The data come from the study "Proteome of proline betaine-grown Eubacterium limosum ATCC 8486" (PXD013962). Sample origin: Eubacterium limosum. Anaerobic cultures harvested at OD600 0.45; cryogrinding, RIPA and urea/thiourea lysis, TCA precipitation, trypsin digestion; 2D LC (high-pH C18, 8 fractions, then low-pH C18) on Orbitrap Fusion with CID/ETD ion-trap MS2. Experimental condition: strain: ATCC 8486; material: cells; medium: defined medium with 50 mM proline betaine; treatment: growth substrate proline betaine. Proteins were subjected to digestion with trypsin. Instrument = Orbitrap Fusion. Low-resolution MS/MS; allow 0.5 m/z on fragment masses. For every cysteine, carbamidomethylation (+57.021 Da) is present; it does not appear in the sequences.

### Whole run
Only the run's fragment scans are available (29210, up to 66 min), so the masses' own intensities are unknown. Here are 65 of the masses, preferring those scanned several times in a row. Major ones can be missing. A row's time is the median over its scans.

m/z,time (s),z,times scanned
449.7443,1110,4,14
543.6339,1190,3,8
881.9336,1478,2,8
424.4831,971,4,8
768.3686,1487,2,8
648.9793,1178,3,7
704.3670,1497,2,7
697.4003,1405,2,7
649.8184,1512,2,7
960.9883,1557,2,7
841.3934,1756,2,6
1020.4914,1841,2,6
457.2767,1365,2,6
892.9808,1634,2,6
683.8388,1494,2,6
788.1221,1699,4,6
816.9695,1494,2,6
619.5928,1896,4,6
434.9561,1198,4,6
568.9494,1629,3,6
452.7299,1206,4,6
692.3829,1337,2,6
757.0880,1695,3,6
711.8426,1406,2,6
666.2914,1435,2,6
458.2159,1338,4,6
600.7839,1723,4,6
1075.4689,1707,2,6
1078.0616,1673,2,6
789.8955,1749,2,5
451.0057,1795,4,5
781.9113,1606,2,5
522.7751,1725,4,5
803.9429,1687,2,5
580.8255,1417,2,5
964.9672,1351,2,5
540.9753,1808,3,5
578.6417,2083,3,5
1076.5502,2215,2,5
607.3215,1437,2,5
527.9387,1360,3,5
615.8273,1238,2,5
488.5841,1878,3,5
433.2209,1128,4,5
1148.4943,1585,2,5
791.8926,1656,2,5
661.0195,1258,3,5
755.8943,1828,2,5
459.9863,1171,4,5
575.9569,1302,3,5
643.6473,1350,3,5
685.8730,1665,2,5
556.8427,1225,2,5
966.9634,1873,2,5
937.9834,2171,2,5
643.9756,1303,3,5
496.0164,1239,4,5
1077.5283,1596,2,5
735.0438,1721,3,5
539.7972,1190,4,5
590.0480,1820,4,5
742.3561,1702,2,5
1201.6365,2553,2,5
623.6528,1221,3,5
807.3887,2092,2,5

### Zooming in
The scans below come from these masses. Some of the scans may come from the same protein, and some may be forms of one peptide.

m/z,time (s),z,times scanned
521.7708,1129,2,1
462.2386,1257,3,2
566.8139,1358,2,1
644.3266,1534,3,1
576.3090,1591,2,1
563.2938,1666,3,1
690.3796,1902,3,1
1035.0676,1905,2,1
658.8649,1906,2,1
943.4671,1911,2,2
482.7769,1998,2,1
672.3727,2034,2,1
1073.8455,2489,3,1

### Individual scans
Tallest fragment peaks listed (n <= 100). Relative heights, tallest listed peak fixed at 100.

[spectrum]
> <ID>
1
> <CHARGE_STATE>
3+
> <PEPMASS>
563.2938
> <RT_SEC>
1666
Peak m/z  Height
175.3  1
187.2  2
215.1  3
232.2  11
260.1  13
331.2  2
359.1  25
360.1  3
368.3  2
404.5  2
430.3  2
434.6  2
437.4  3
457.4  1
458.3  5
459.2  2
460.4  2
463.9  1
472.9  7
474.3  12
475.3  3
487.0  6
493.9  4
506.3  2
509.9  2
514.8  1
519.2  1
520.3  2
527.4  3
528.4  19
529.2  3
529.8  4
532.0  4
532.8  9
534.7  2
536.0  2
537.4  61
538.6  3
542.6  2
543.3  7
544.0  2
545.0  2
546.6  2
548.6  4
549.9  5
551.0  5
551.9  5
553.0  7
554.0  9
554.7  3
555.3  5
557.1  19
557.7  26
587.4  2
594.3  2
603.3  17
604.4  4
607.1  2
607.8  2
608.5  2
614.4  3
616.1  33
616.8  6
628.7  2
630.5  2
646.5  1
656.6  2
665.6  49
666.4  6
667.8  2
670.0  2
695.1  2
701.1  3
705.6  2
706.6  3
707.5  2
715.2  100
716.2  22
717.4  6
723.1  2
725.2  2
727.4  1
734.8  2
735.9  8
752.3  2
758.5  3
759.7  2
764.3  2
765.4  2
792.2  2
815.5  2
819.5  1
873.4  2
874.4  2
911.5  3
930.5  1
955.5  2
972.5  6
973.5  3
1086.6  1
Ions assigned: 715.2 y13²⁺; 665.6 y12²⁺ or b12²⁺; 616.1 y11²⁺; 359.1 b3 or y3; 603.3 y5; 260.1 b2; 474.3 y4; 232.2 a2; 543.3 b10²⁺; 487.0 b9²⁺; 972.5 b9; 458.3 b4; 604.4 y5 M+1; 529.8 y9²⁺; 437.4 b8²⁺; 973.5 b9 M+1; 475.3 y4 M+1; 758.5 b7; 587.4 y10²⁺; 873.4 b8; 759.7 b7 M+1
Suggested sequence: CVVVGDKDVLEDAIR
Match confidence: almost certain
Protein: 4-hydroxythreonine-4-phosphate dehydrogenase PdxA (pdxA, A0AAC9QVE9)

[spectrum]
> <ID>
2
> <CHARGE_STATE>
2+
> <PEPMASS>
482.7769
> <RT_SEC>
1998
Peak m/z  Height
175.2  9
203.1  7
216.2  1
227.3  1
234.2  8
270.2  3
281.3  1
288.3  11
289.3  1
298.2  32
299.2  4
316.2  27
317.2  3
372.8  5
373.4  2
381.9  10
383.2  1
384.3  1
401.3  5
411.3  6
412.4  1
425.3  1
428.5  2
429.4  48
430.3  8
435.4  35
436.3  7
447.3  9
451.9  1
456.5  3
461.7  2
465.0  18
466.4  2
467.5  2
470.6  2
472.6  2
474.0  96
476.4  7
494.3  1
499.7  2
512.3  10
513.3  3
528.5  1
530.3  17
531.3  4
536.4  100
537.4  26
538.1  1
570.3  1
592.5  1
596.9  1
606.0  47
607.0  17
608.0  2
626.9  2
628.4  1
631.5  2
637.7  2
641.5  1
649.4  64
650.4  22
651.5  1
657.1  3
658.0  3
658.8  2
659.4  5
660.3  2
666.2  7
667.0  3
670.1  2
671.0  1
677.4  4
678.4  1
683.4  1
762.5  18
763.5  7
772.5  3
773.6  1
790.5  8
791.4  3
Ions assigned: 536.4 y4; 474.0 parent-H2O²⁺; 649.4 y5; 429.4 b4; 435.4 y3; 298.2 b3-H2O; 316.2 b3; 537.4 y4 M+1; 650.4 y5 M+1; 762.5 y6; 530.3 b5; 288.3 y2; 512.3 b5-H2O; 381.9 y6²⁺; 175.2 y1; 790.5 b7; 430.3 b4 M+1; 763.5 y6 M+1; 436.3 y3 M+1; 203.1 b2; 411.3 b4-H2O; 659.4 b6-H2O; 401.3 a4; 531.3 b5 M+1; 677.4 b6; 270.2 y2-H2O; 772.5 b7-H2O; 791.4 b7 M+1; 513.3 b5-H2O M+1; 660.3 b6-H2O M+1; 678.4 b6 M+1; 412.4 b4-H2O M+1; 773.6 b7-H2O M+1
Suggested sequence: DSLLTFIR
Match confidence: almost certain
Protein: 4-hydroxythreonine-4-phosphate dehydrogenase PdxA (pdxA, A0AAC9QVE9)

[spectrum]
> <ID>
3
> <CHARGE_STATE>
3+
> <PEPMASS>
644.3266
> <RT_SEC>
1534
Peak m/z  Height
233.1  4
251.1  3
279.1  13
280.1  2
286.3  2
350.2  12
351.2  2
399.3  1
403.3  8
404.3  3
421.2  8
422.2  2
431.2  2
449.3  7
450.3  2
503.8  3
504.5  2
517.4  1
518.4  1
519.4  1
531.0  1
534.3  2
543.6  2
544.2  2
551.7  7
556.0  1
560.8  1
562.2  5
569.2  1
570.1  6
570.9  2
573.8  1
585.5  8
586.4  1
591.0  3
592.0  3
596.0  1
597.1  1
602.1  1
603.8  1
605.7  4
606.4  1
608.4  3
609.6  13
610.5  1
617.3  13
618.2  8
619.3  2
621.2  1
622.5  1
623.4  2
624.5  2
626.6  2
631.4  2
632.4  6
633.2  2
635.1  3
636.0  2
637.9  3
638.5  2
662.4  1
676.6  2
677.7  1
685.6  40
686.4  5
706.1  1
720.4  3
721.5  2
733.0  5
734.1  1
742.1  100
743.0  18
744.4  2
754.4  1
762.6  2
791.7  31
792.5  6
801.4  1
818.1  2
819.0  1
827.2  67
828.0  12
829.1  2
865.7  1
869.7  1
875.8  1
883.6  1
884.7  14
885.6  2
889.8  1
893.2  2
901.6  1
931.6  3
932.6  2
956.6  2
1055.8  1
Ions assigned: 742.1 y13²⁺; 827.2 y15²⁺; 685.6 y12²⁺; 791.7 y14²⁺; 884.7 y16²⁺; 279.1 b2; 350.2 b3; 585.5 y10²⁺; 421.2 a4; 449.3 b4; 562.2 b5; 503.8 y9²⁺; 608.4 y6-H2O; 251.1 a2; 762.6 b7; 351.2 b3 M+1; 450.3 b4 M+1
Suggested sequence: YDAVLSLYHDQGHIATK
Match confidence: almost certain
Protein: 4-hydroxythreonine-4-phosphate dehydrogenase PdxA (pdxA, A0AAC9QVE9)

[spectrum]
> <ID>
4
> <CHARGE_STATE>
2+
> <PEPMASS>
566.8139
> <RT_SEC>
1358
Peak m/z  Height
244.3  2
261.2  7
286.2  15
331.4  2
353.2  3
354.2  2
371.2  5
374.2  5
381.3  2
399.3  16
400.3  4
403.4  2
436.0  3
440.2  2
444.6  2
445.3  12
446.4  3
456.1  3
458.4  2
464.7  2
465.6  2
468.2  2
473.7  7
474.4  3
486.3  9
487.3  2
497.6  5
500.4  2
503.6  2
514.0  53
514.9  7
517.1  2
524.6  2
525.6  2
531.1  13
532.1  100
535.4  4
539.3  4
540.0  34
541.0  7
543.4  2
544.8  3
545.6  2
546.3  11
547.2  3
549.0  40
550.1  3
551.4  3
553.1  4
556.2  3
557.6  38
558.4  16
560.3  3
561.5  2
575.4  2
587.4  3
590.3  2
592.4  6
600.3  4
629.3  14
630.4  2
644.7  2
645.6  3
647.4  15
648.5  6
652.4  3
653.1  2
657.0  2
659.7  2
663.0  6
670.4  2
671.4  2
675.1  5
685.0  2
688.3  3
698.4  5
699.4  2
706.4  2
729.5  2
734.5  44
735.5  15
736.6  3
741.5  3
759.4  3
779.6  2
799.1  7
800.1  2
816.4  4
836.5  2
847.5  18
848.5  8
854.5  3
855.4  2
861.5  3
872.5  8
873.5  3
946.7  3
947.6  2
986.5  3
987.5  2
Ions assigned: 734.5 y7; 557.6 parent-H2O²⁺; 847.5 y8; 399.3 b4; 647.4 y6; 286.2 b3; 735.5 y7 M+1; 629.3 y6-H2O; 531.1 y10²⁺; 445.3 y4; 546.3 y5; 486.3 b5; 872.5 b9; 848.5 y8 M+1; 261.2 y2; 648.5 y6 M+1; 374.2 y3; 371.2 a4; 400.3 b4 M+1; 854.5 b9-H2O; 986.5 b10; 759.4 b8; 688.3 b7; 873.5 b9 M+1; 946.7 y9; 587.4 b6; 547.2 y5 M+1; 446.4 y4 M+1; 987.5 b10 M+1; 670.4 b7-H2O; 487.3 b5 M+1; 468.2 b5-H2O; 381.3 b4-H2O; 855.4 b9-H2O M+1; 947.6 y9 M+1
Suggested sequence: ADVLSTTAINK
Match confidence: almost certain
Protein: 4-hydroxythreonine-4-phosphate dehydrogenase PdxA (pdxA, A0AAC9QVE9)

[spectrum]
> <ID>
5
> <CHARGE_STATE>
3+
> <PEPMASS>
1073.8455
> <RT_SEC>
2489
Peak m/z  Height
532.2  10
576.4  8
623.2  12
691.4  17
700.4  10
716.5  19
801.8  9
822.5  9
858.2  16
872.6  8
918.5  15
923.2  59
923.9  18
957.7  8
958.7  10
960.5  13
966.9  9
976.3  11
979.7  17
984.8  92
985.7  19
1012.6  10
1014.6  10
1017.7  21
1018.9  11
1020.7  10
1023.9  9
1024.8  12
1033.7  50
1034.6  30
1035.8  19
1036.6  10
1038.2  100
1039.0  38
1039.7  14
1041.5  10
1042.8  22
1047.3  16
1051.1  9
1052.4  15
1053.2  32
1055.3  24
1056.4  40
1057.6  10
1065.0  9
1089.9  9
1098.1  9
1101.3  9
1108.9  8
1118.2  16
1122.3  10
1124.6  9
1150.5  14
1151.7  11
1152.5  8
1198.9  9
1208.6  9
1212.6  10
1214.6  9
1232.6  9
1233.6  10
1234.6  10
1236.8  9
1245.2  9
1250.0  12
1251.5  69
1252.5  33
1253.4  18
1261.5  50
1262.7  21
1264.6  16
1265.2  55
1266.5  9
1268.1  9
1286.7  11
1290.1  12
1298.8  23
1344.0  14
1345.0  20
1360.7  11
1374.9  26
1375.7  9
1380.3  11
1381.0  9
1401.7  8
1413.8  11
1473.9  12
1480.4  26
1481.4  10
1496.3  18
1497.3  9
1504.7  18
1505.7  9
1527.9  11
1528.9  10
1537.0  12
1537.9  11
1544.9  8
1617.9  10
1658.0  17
Ions assigned: 984.8 y18²⁺; 1251.5 b11; 923.2 b17²⁺; 1033.7 y9; 1261.5 y11; 1252.5 b11 M+1; 1034.6 y9 M+1; 1480.4 b27²⁺; 1374.9 y12; 1262.7 y11 M+1; 1504.7 b14; 979.7 b18²⁺; 691.4 y6; 1264.6 b23²⁺; 858.2 y15²⁺; 918.5 y8; 1150.5 b10; 1537.0 b28²⁺; 532.2 b4; 1617.9 b15; 700.4 b6; 801.8 y14²⁺; 1505.7 b14 M+1; 1375.7 y12 M+1; 576.4 y5
Suggested sequence: CIEEPAN[Deamidated]GDYTPGVLNLIDLDNIDMNALK via the M+1 peak
Match confidence: highly likely
Protein: 4-hydroxythreonine-4-phosphate dehydrogenase PdxA (pdxA, A0AAC9QVE9)

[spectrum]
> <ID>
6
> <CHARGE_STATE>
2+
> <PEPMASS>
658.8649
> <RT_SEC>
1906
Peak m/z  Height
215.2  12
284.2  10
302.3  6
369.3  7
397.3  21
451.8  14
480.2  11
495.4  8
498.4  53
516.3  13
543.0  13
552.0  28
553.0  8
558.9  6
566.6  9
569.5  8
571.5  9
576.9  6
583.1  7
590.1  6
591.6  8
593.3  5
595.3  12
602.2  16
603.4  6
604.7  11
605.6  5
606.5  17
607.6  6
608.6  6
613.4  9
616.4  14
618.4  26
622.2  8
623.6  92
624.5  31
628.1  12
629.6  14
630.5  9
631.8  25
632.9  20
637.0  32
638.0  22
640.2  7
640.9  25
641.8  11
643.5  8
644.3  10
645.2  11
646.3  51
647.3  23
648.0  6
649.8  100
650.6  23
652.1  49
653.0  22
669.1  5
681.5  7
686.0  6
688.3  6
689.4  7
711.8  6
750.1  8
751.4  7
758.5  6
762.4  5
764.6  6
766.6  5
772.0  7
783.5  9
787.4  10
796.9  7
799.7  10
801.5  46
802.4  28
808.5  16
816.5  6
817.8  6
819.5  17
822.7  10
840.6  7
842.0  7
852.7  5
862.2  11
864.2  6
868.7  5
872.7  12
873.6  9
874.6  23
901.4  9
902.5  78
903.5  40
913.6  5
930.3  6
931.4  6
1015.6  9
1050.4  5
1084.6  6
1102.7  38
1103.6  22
Ions assigned: 649.8 parent-H2O²⁺; 902.5 y8; 498.4 y4; 801.5 y7; 903.5 y8 M+1; 1102.7 y10; 552.0 y10²⁺; 1103.6 y10 M+1; 397.3 b4-H2O; 819.5 b8; 629.6 y5; 451.8 y8²⁺; 516.3 b5; 215.2 b2; 284.2 b3-H2O; 1015.6 y9; 613.4 b6-H2O; 302.3 b3; 1084.6 y10-H2O; 603.4 a6; 688.3 b7
Suggested sequence: TISITN[Deamidated]GMPILR
Match confidence: almost certain
Protein: 4-hydroxythreonine-4-phosphate dehydrogenase PdxA (pdxA, A0AAC9QVE9)

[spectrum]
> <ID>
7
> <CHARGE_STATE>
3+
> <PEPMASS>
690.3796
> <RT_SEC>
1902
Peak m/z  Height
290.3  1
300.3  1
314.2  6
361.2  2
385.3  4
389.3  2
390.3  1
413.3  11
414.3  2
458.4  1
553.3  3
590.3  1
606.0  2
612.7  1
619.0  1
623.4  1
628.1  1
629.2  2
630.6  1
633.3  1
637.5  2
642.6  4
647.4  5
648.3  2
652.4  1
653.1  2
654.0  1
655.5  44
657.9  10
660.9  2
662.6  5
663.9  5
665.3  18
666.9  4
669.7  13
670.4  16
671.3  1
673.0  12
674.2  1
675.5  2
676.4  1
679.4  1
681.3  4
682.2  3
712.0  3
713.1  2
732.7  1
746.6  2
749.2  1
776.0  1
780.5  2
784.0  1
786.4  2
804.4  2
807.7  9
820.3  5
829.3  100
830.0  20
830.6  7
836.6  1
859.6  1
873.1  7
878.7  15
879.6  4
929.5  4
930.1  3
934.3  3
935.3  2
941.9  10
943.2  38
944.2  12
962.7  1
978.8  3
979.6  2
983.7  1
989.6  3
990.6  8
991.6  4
Ions assigned: 829.3 y16²⁺; 655.5 b6-H2O; 943.2 y18²⁺; 878.7 y17²⁺; 413.3 b4; 314.2 b3; 647.4 y7; 662.6 b12²⁺; 642.6 y13²⁺; 712.0 b13²⁺; 978.8 y19²⁺; 414.3 b4 M+1; 648.3 y7 M+1
Suggested sequence: LAEVPYIGHTEIVGALTGTK
Match confidence: almost certain
Protein: 4-hydroxythreonine-4-phosphate dehydrogenase PdxA (pdxA, A0AAC9QVE9)

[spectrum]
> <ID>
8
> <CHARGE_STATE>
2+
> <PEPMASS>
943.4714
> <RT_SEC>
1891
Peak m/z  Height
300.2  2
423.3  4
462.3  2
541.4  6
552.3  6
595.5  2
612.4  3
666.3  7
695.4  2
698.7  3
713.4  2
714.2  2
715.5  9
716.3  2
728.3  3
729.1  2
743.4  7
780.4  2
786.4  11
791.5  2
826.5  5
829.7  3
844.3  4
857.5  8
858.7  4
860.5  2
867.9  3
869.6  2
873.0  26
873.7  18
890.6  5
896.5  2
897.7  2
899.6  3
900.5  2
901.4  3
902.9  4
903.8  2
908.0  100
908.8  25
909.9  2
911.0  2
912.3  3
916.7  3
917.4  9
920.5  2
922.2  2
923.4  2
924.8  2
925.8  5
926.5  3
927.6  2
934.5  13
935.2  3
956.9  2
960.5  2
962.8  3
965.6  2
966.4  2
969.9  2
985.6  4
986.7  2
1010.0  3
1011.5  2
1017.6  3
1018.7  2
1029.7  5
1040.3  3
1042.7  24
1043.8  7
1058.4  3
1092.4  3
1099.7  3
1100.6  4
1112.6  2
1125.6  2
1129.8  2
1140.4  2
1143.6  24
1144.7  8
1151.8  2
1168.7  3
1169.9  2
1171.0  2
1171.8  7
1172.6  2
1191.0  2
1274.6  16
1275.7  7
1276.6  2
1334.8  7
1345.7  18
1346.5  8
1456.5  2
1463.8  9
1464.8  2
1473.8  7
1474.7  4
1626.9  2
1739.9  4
Ions assigned: 1143.6 y10; 1042.7 y9; 1345.7 y12; 1274.6 y11; 934.5 parent-H2O²⁺; 786.4 y6; 1463.8 b14; 715.5 y5; 857.5 y7; 1144.7 y10 M+1; 1346.5 y12 M+1; 1473.8 y13; 1043.8 y9 M+1; 743.4 b7; 1334.8 b13; 1171.8 b12; 1275.7 y11 M+1; 552.3 y4; 541.4 b5; 1029.7 b10; 826.5 b8-H2O; 1474.7 y13 M+1; 1739.9 b16; 423.3 y3; 985.6 y8; 1100.6 b11; 901.4 b9; 612.4 b6; 1172.6 b12 M+1; 595.5 b6-NH3; 1464.8 b14 M+1; 300.2 b3; 1125.6 y10-H2O; 716.3 y5 M+1; 986.7 y8 M+1
Suggested sequence: IGEIQAMTGQAAYEYIK
Match confidence: almost certain
Protein: 4-hydroxythreonine-4-phosphate dehydrogenase PdxA (pdxA, A0AAC9QVE9)

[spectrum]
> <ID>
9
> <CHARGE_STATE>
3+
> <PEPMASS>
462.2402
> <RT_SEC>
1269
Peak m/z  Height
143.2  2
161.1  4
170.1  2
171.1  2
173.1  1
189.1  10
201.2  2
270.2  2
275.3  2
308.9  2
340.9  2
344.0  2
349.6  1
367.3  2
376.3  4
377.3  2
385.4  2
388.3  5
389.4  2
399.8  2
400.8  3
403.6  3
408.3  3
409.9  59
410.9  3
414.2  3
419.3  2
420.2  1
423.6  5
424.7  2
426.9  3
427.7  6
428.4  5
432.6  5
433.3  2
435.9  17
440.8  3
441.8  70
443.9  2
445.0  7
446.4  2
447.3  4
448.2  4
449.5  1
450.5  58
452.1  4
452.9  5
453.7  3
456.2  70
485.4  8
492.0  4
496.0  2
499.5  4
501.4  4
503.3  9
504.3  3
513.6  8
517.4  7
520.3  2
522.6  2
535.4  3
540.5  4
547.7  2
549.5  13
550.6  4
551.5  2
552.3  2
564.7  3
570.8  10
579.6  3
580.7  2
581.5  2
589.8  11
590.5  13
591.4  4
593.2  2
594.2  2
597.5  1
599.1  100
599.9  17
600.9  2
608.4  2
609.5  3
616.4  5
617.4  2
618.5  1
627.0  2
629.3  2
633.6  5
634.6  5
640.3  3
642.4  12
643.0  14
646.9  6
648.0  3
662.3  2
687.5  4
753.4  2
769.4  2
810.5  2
Ions assigned: 599.1 y12²⁺; 456.2 parent-H2O³⁺; 441.8 b9²⁺; 549.5 y11²⁺; 642.4 y13²⁺; 589.8 y12-H2O²⁺; 189.1 b2; 503.3 y5; 485.4 y5-H2O; 388.3 y4; 616.4 y6; 687.5 y7; 504.3 y5 M+1; 275.3 y3; 617.4 y6 M+1; 389.4 y4 M+1
Suggested sequence: TSVDHGTALDIAGK
Match confidence: almost certain
Protein: 4-hydroxythreonine-4-phosphate dehydrogenase PdxA (pdxA, A0AAC9QVE9)

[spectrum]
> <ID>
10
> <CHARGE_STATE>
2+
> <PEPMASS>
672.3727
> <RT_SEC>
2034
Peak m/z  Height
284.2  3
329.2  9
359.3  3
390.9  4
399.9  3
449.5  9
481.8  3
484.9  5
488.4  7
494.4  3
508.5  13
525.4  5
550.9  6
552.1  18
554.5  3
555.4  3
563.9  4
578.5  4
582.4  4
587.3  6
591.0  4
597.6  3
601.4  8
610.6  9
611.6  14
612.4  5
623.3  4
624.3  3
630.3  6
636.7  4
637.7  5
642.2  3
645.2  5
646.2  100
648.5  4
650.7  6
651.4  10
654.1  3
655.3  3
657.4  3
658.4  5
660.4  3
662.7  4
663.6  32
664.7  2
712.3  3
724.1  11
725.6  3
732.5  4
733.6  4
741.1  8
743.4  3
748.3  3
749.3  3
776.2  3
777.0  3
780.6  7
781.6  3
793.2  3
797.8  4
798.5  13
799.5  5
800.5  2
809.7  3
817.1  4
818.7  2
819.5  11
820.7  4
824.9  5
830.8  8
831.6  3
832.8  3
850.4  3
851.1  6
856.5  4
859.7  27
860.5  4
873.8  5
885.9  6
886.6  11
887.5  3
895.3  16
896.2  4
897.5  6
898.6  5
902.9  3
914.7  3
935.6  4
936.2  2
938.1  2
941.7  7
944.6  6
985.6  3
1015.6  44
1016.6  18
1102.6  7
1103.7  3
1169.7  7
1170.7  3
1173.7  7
Ions assigned: 1015.6 y9; 663.6 parent-H2O²⁺; 552.1 y10²⁺; 1016.6 y9 M+1; 508.5 y9²⁺; 819.5 y7; 329.2 b4; 601.4 y5; 1169.7 b12; 1102.6 y10; 488.4 y4; 1173.7 y11; 525.4 b6; 732.5 y6; 820.7 y7 M+1; 856.5 b9; 1170.7 b12 M+1; 359.3 y3; 743.4 b8; 985.6 b10; 1103.7 y10 M+1
Suggested sequence: GIASPVSMIEAIR
Match confidence: almost certain
Protein: 4-hydroxythreonine-4-phosphate dehydrogenase PdxA (pdxA, A0AAC9QVE9)

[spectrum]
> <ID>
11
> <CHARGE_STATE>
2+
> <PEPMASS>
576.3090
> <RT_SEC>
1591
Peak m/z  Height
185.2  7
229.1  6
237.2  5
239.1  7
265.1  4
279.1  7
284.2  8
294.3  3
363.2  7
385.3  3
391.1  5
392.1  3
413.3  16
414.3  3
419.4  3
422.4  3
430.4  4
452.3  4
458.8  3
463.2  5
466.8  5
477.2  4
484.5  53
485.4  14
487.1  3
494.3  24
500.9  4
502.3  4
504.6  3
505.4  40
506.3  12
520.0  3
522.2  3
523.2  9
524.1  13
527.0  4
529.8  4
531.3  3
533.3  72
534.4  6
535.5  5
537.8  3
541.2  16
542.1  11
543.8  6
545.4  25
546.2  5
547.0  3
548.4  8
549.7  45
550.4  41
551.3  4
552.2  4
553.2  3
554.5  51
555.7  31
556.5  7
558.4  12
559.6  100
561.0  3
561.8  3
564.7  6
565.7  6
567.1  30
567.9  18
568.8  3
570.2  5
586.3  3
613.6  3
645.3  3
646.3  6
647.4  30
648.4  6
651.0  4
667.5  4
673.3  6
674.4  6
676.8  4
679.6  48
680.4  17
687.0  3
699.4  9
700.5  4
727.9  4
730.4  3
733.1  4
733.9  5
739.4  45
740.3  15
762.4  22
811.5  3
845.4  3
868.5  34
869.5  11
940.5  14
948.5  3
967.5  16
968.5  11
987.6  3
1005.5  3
Ions assigned: 484.5 y8²⁺; 739.4 y6; 505.4 y4; 868.5 y7; 647.4 b6; 413.3 b4; 967.5 y8; 740.3 y6 M+1; 506.3 y4 M+1; 558.4 b5-H2O or y5-H2O; 869.5 y7 M+1; 968.5 y8 M+1; 548.4 a5; 284.2 b3; 185.2 b2; 648.4 b6 M+1; 414.3 b4 M+1; 294.3 y2; 987.6 b9-H2O; 1005.5 b9; 385.3 a4
Suggested sequence: LAVEYAPNFK
Match confidence: almost certain
Protein: 4-hydroxythreonine-4-phosphate dehydrogenase PdxA (pdxA, A0AAC9QVE9)

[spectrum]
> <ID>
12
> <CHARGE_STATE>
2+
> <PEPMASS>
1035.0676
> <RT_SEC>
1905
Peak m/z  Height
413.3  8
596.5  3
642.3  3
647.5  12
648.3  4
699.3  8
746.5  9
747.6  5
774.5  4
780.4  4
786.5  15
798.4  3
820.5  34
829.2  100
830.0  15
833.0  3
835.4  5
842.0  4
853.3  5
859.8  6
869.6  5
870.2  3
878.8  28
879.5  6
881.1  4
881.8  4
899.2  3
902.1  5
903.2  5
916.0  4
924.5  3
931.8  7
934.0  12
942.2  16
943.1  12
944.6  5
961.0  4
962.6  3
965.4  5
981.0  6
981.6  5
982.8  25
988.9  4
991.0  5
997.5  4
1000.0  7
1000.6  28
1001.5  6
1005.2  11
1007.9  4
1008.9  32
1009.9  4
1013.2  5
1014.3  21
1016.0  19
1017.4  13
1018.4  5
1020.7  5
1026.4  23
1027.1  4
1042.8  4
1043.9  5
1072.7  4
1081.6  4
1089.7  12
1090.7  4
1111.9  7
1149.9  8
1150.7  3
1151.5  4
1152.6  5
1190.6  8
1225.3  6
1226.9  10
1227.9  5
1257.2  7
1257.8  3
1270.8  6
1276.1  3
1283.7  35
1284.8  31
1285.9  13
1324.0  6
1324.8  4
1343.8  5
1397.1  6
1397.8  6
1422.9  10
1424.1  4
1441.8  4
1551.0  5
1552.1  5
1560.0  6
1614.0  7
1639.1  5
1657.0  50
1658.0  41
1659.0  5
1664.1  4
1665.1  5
The same neutral mass as scan 7, at another charge and at about the same time. The peaks in common include scan 7's b4, y7, y16²⁺ and y17²⁺.
Ions assigned: 829.2 y16²⁺; 1657.0 y16; 1658.0 y16 M+1; 1283.7 y13; 1284.8 y13 M+1; 878.8 y17²⁺; 1026.4 parent-H2O²⁺; 786.5 b7; 647.5 y7; 1089.7 y11; 1226.9 y12; 1422.9 b13; 746.5 y8; 699.3 y14²⁺; 413.3 b4; 1560.0 y15; 1551.0 b15; 747.6 y8 M+1; 1552.1 b15 M+1; 1227.9 y12 M+1; 1665.1 b16 M+1; 1664.1 b16; 1081.6 b10; 648.3 y7 M+1; 1090.7 y11 M+1; 1072.7 y11-NH3; 962.6 b9-H2O
Suggested sequence: LAEVPYIGHTEIVGALTGTK
Match confidence: almost certain
Protein: 4-hydroxythreonine-4-phosphate dehydrogenase PdxA (pdxA, A0AAC9QVE9)

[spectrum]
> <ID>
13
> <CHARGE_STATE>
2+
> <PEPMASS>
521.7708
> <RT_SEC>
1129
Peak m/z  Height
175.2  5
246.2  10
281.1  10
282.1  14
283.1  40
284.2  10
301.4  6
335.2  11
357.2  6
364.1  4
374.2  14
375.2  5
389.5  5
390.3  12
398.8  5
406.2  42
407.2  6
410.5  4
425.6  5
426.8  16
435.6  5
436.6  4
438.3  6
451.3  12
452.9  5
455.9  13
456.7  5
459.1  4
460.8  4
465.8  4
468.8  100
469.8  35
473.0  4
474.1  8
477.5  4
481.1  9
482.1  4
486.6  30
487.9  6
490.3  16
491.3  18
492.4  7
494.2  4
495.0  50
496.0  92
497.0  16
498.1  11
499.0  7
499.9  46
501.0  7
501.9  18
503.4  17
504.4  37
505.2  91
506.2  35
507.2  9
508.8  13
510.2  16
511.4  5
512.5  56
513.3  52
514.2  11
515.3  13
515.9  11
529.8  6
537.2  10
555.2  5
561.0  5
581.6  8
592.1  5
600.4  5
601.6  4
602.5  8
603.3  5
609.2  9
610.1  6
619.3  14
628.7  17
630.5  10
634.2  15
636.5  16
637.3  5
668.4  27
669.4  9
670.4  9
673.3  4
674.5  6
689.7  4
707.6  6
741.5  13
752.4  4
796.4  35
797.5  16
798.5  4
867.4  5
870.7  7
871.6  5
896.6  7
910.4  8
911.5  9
Ions assigned: 512.5 parent-H2O²⁺; 486.6 y8²⁺; 741.5 y6; 451.3 y4-NH3; 670.4 b6-H2O; 896.6 b8
Suggested sequence: ATELCLAHK
Match confidence: about even
Protein: 4-hydroxythreonine-4-phosphate dehydrogenase PdxA (pdxA, A0AAC9QVE9), if the peptide is right

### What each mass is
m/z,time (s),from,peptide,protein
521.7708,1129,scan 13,ATELCLAHK (uncertain),"pdxA, if the peptide is right"
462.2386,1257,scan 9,TSVDHGTALDIAGK,pdxA
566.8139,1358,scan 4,ADVLSTTAINK,pdxA
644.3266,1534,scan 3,YDAVLSLYHDQGHIATK,pdxA
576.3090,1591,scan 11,LAVEYAPNFK,pdxA
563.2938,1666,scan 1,CVVVGDKDVLEDAIR,pdxA
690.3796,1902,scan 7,LAEVPYIGHTEIVGALTGTK,pdxA
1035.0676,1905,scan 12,LAEVPYIGHTEIVGALTGTK,pdxA
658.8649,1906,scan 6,TISITN[Deamidated]GMPILR,pdxA
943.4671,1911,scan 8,IGEIQAMTGQAAYEYIK,pdxA
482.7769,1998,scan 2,DSLLTFIR,pdxA
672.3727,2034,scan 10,GIASPVSMIEAIR,pdxA
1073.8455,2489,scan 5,CIEEPAN[Deamidated]GDYTPGVLNLIDLDNIDMNALK via the M+1 peak,pdxA

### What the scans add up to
- Scans 1, 2, 3, 4, 5, 6, 7, 8, 9, 10, 11 and 12: 11 peptides of 4-hydroxythreonine-4-phosphate dehydrogenase PdxA (pdxA, A0AAC9QVE9). These scans cover residues 35-49, 59-104, 115-125, 130-149, 181-188, 259-275 and 282-330 of its 333 residues. Scan 13 may belong here too.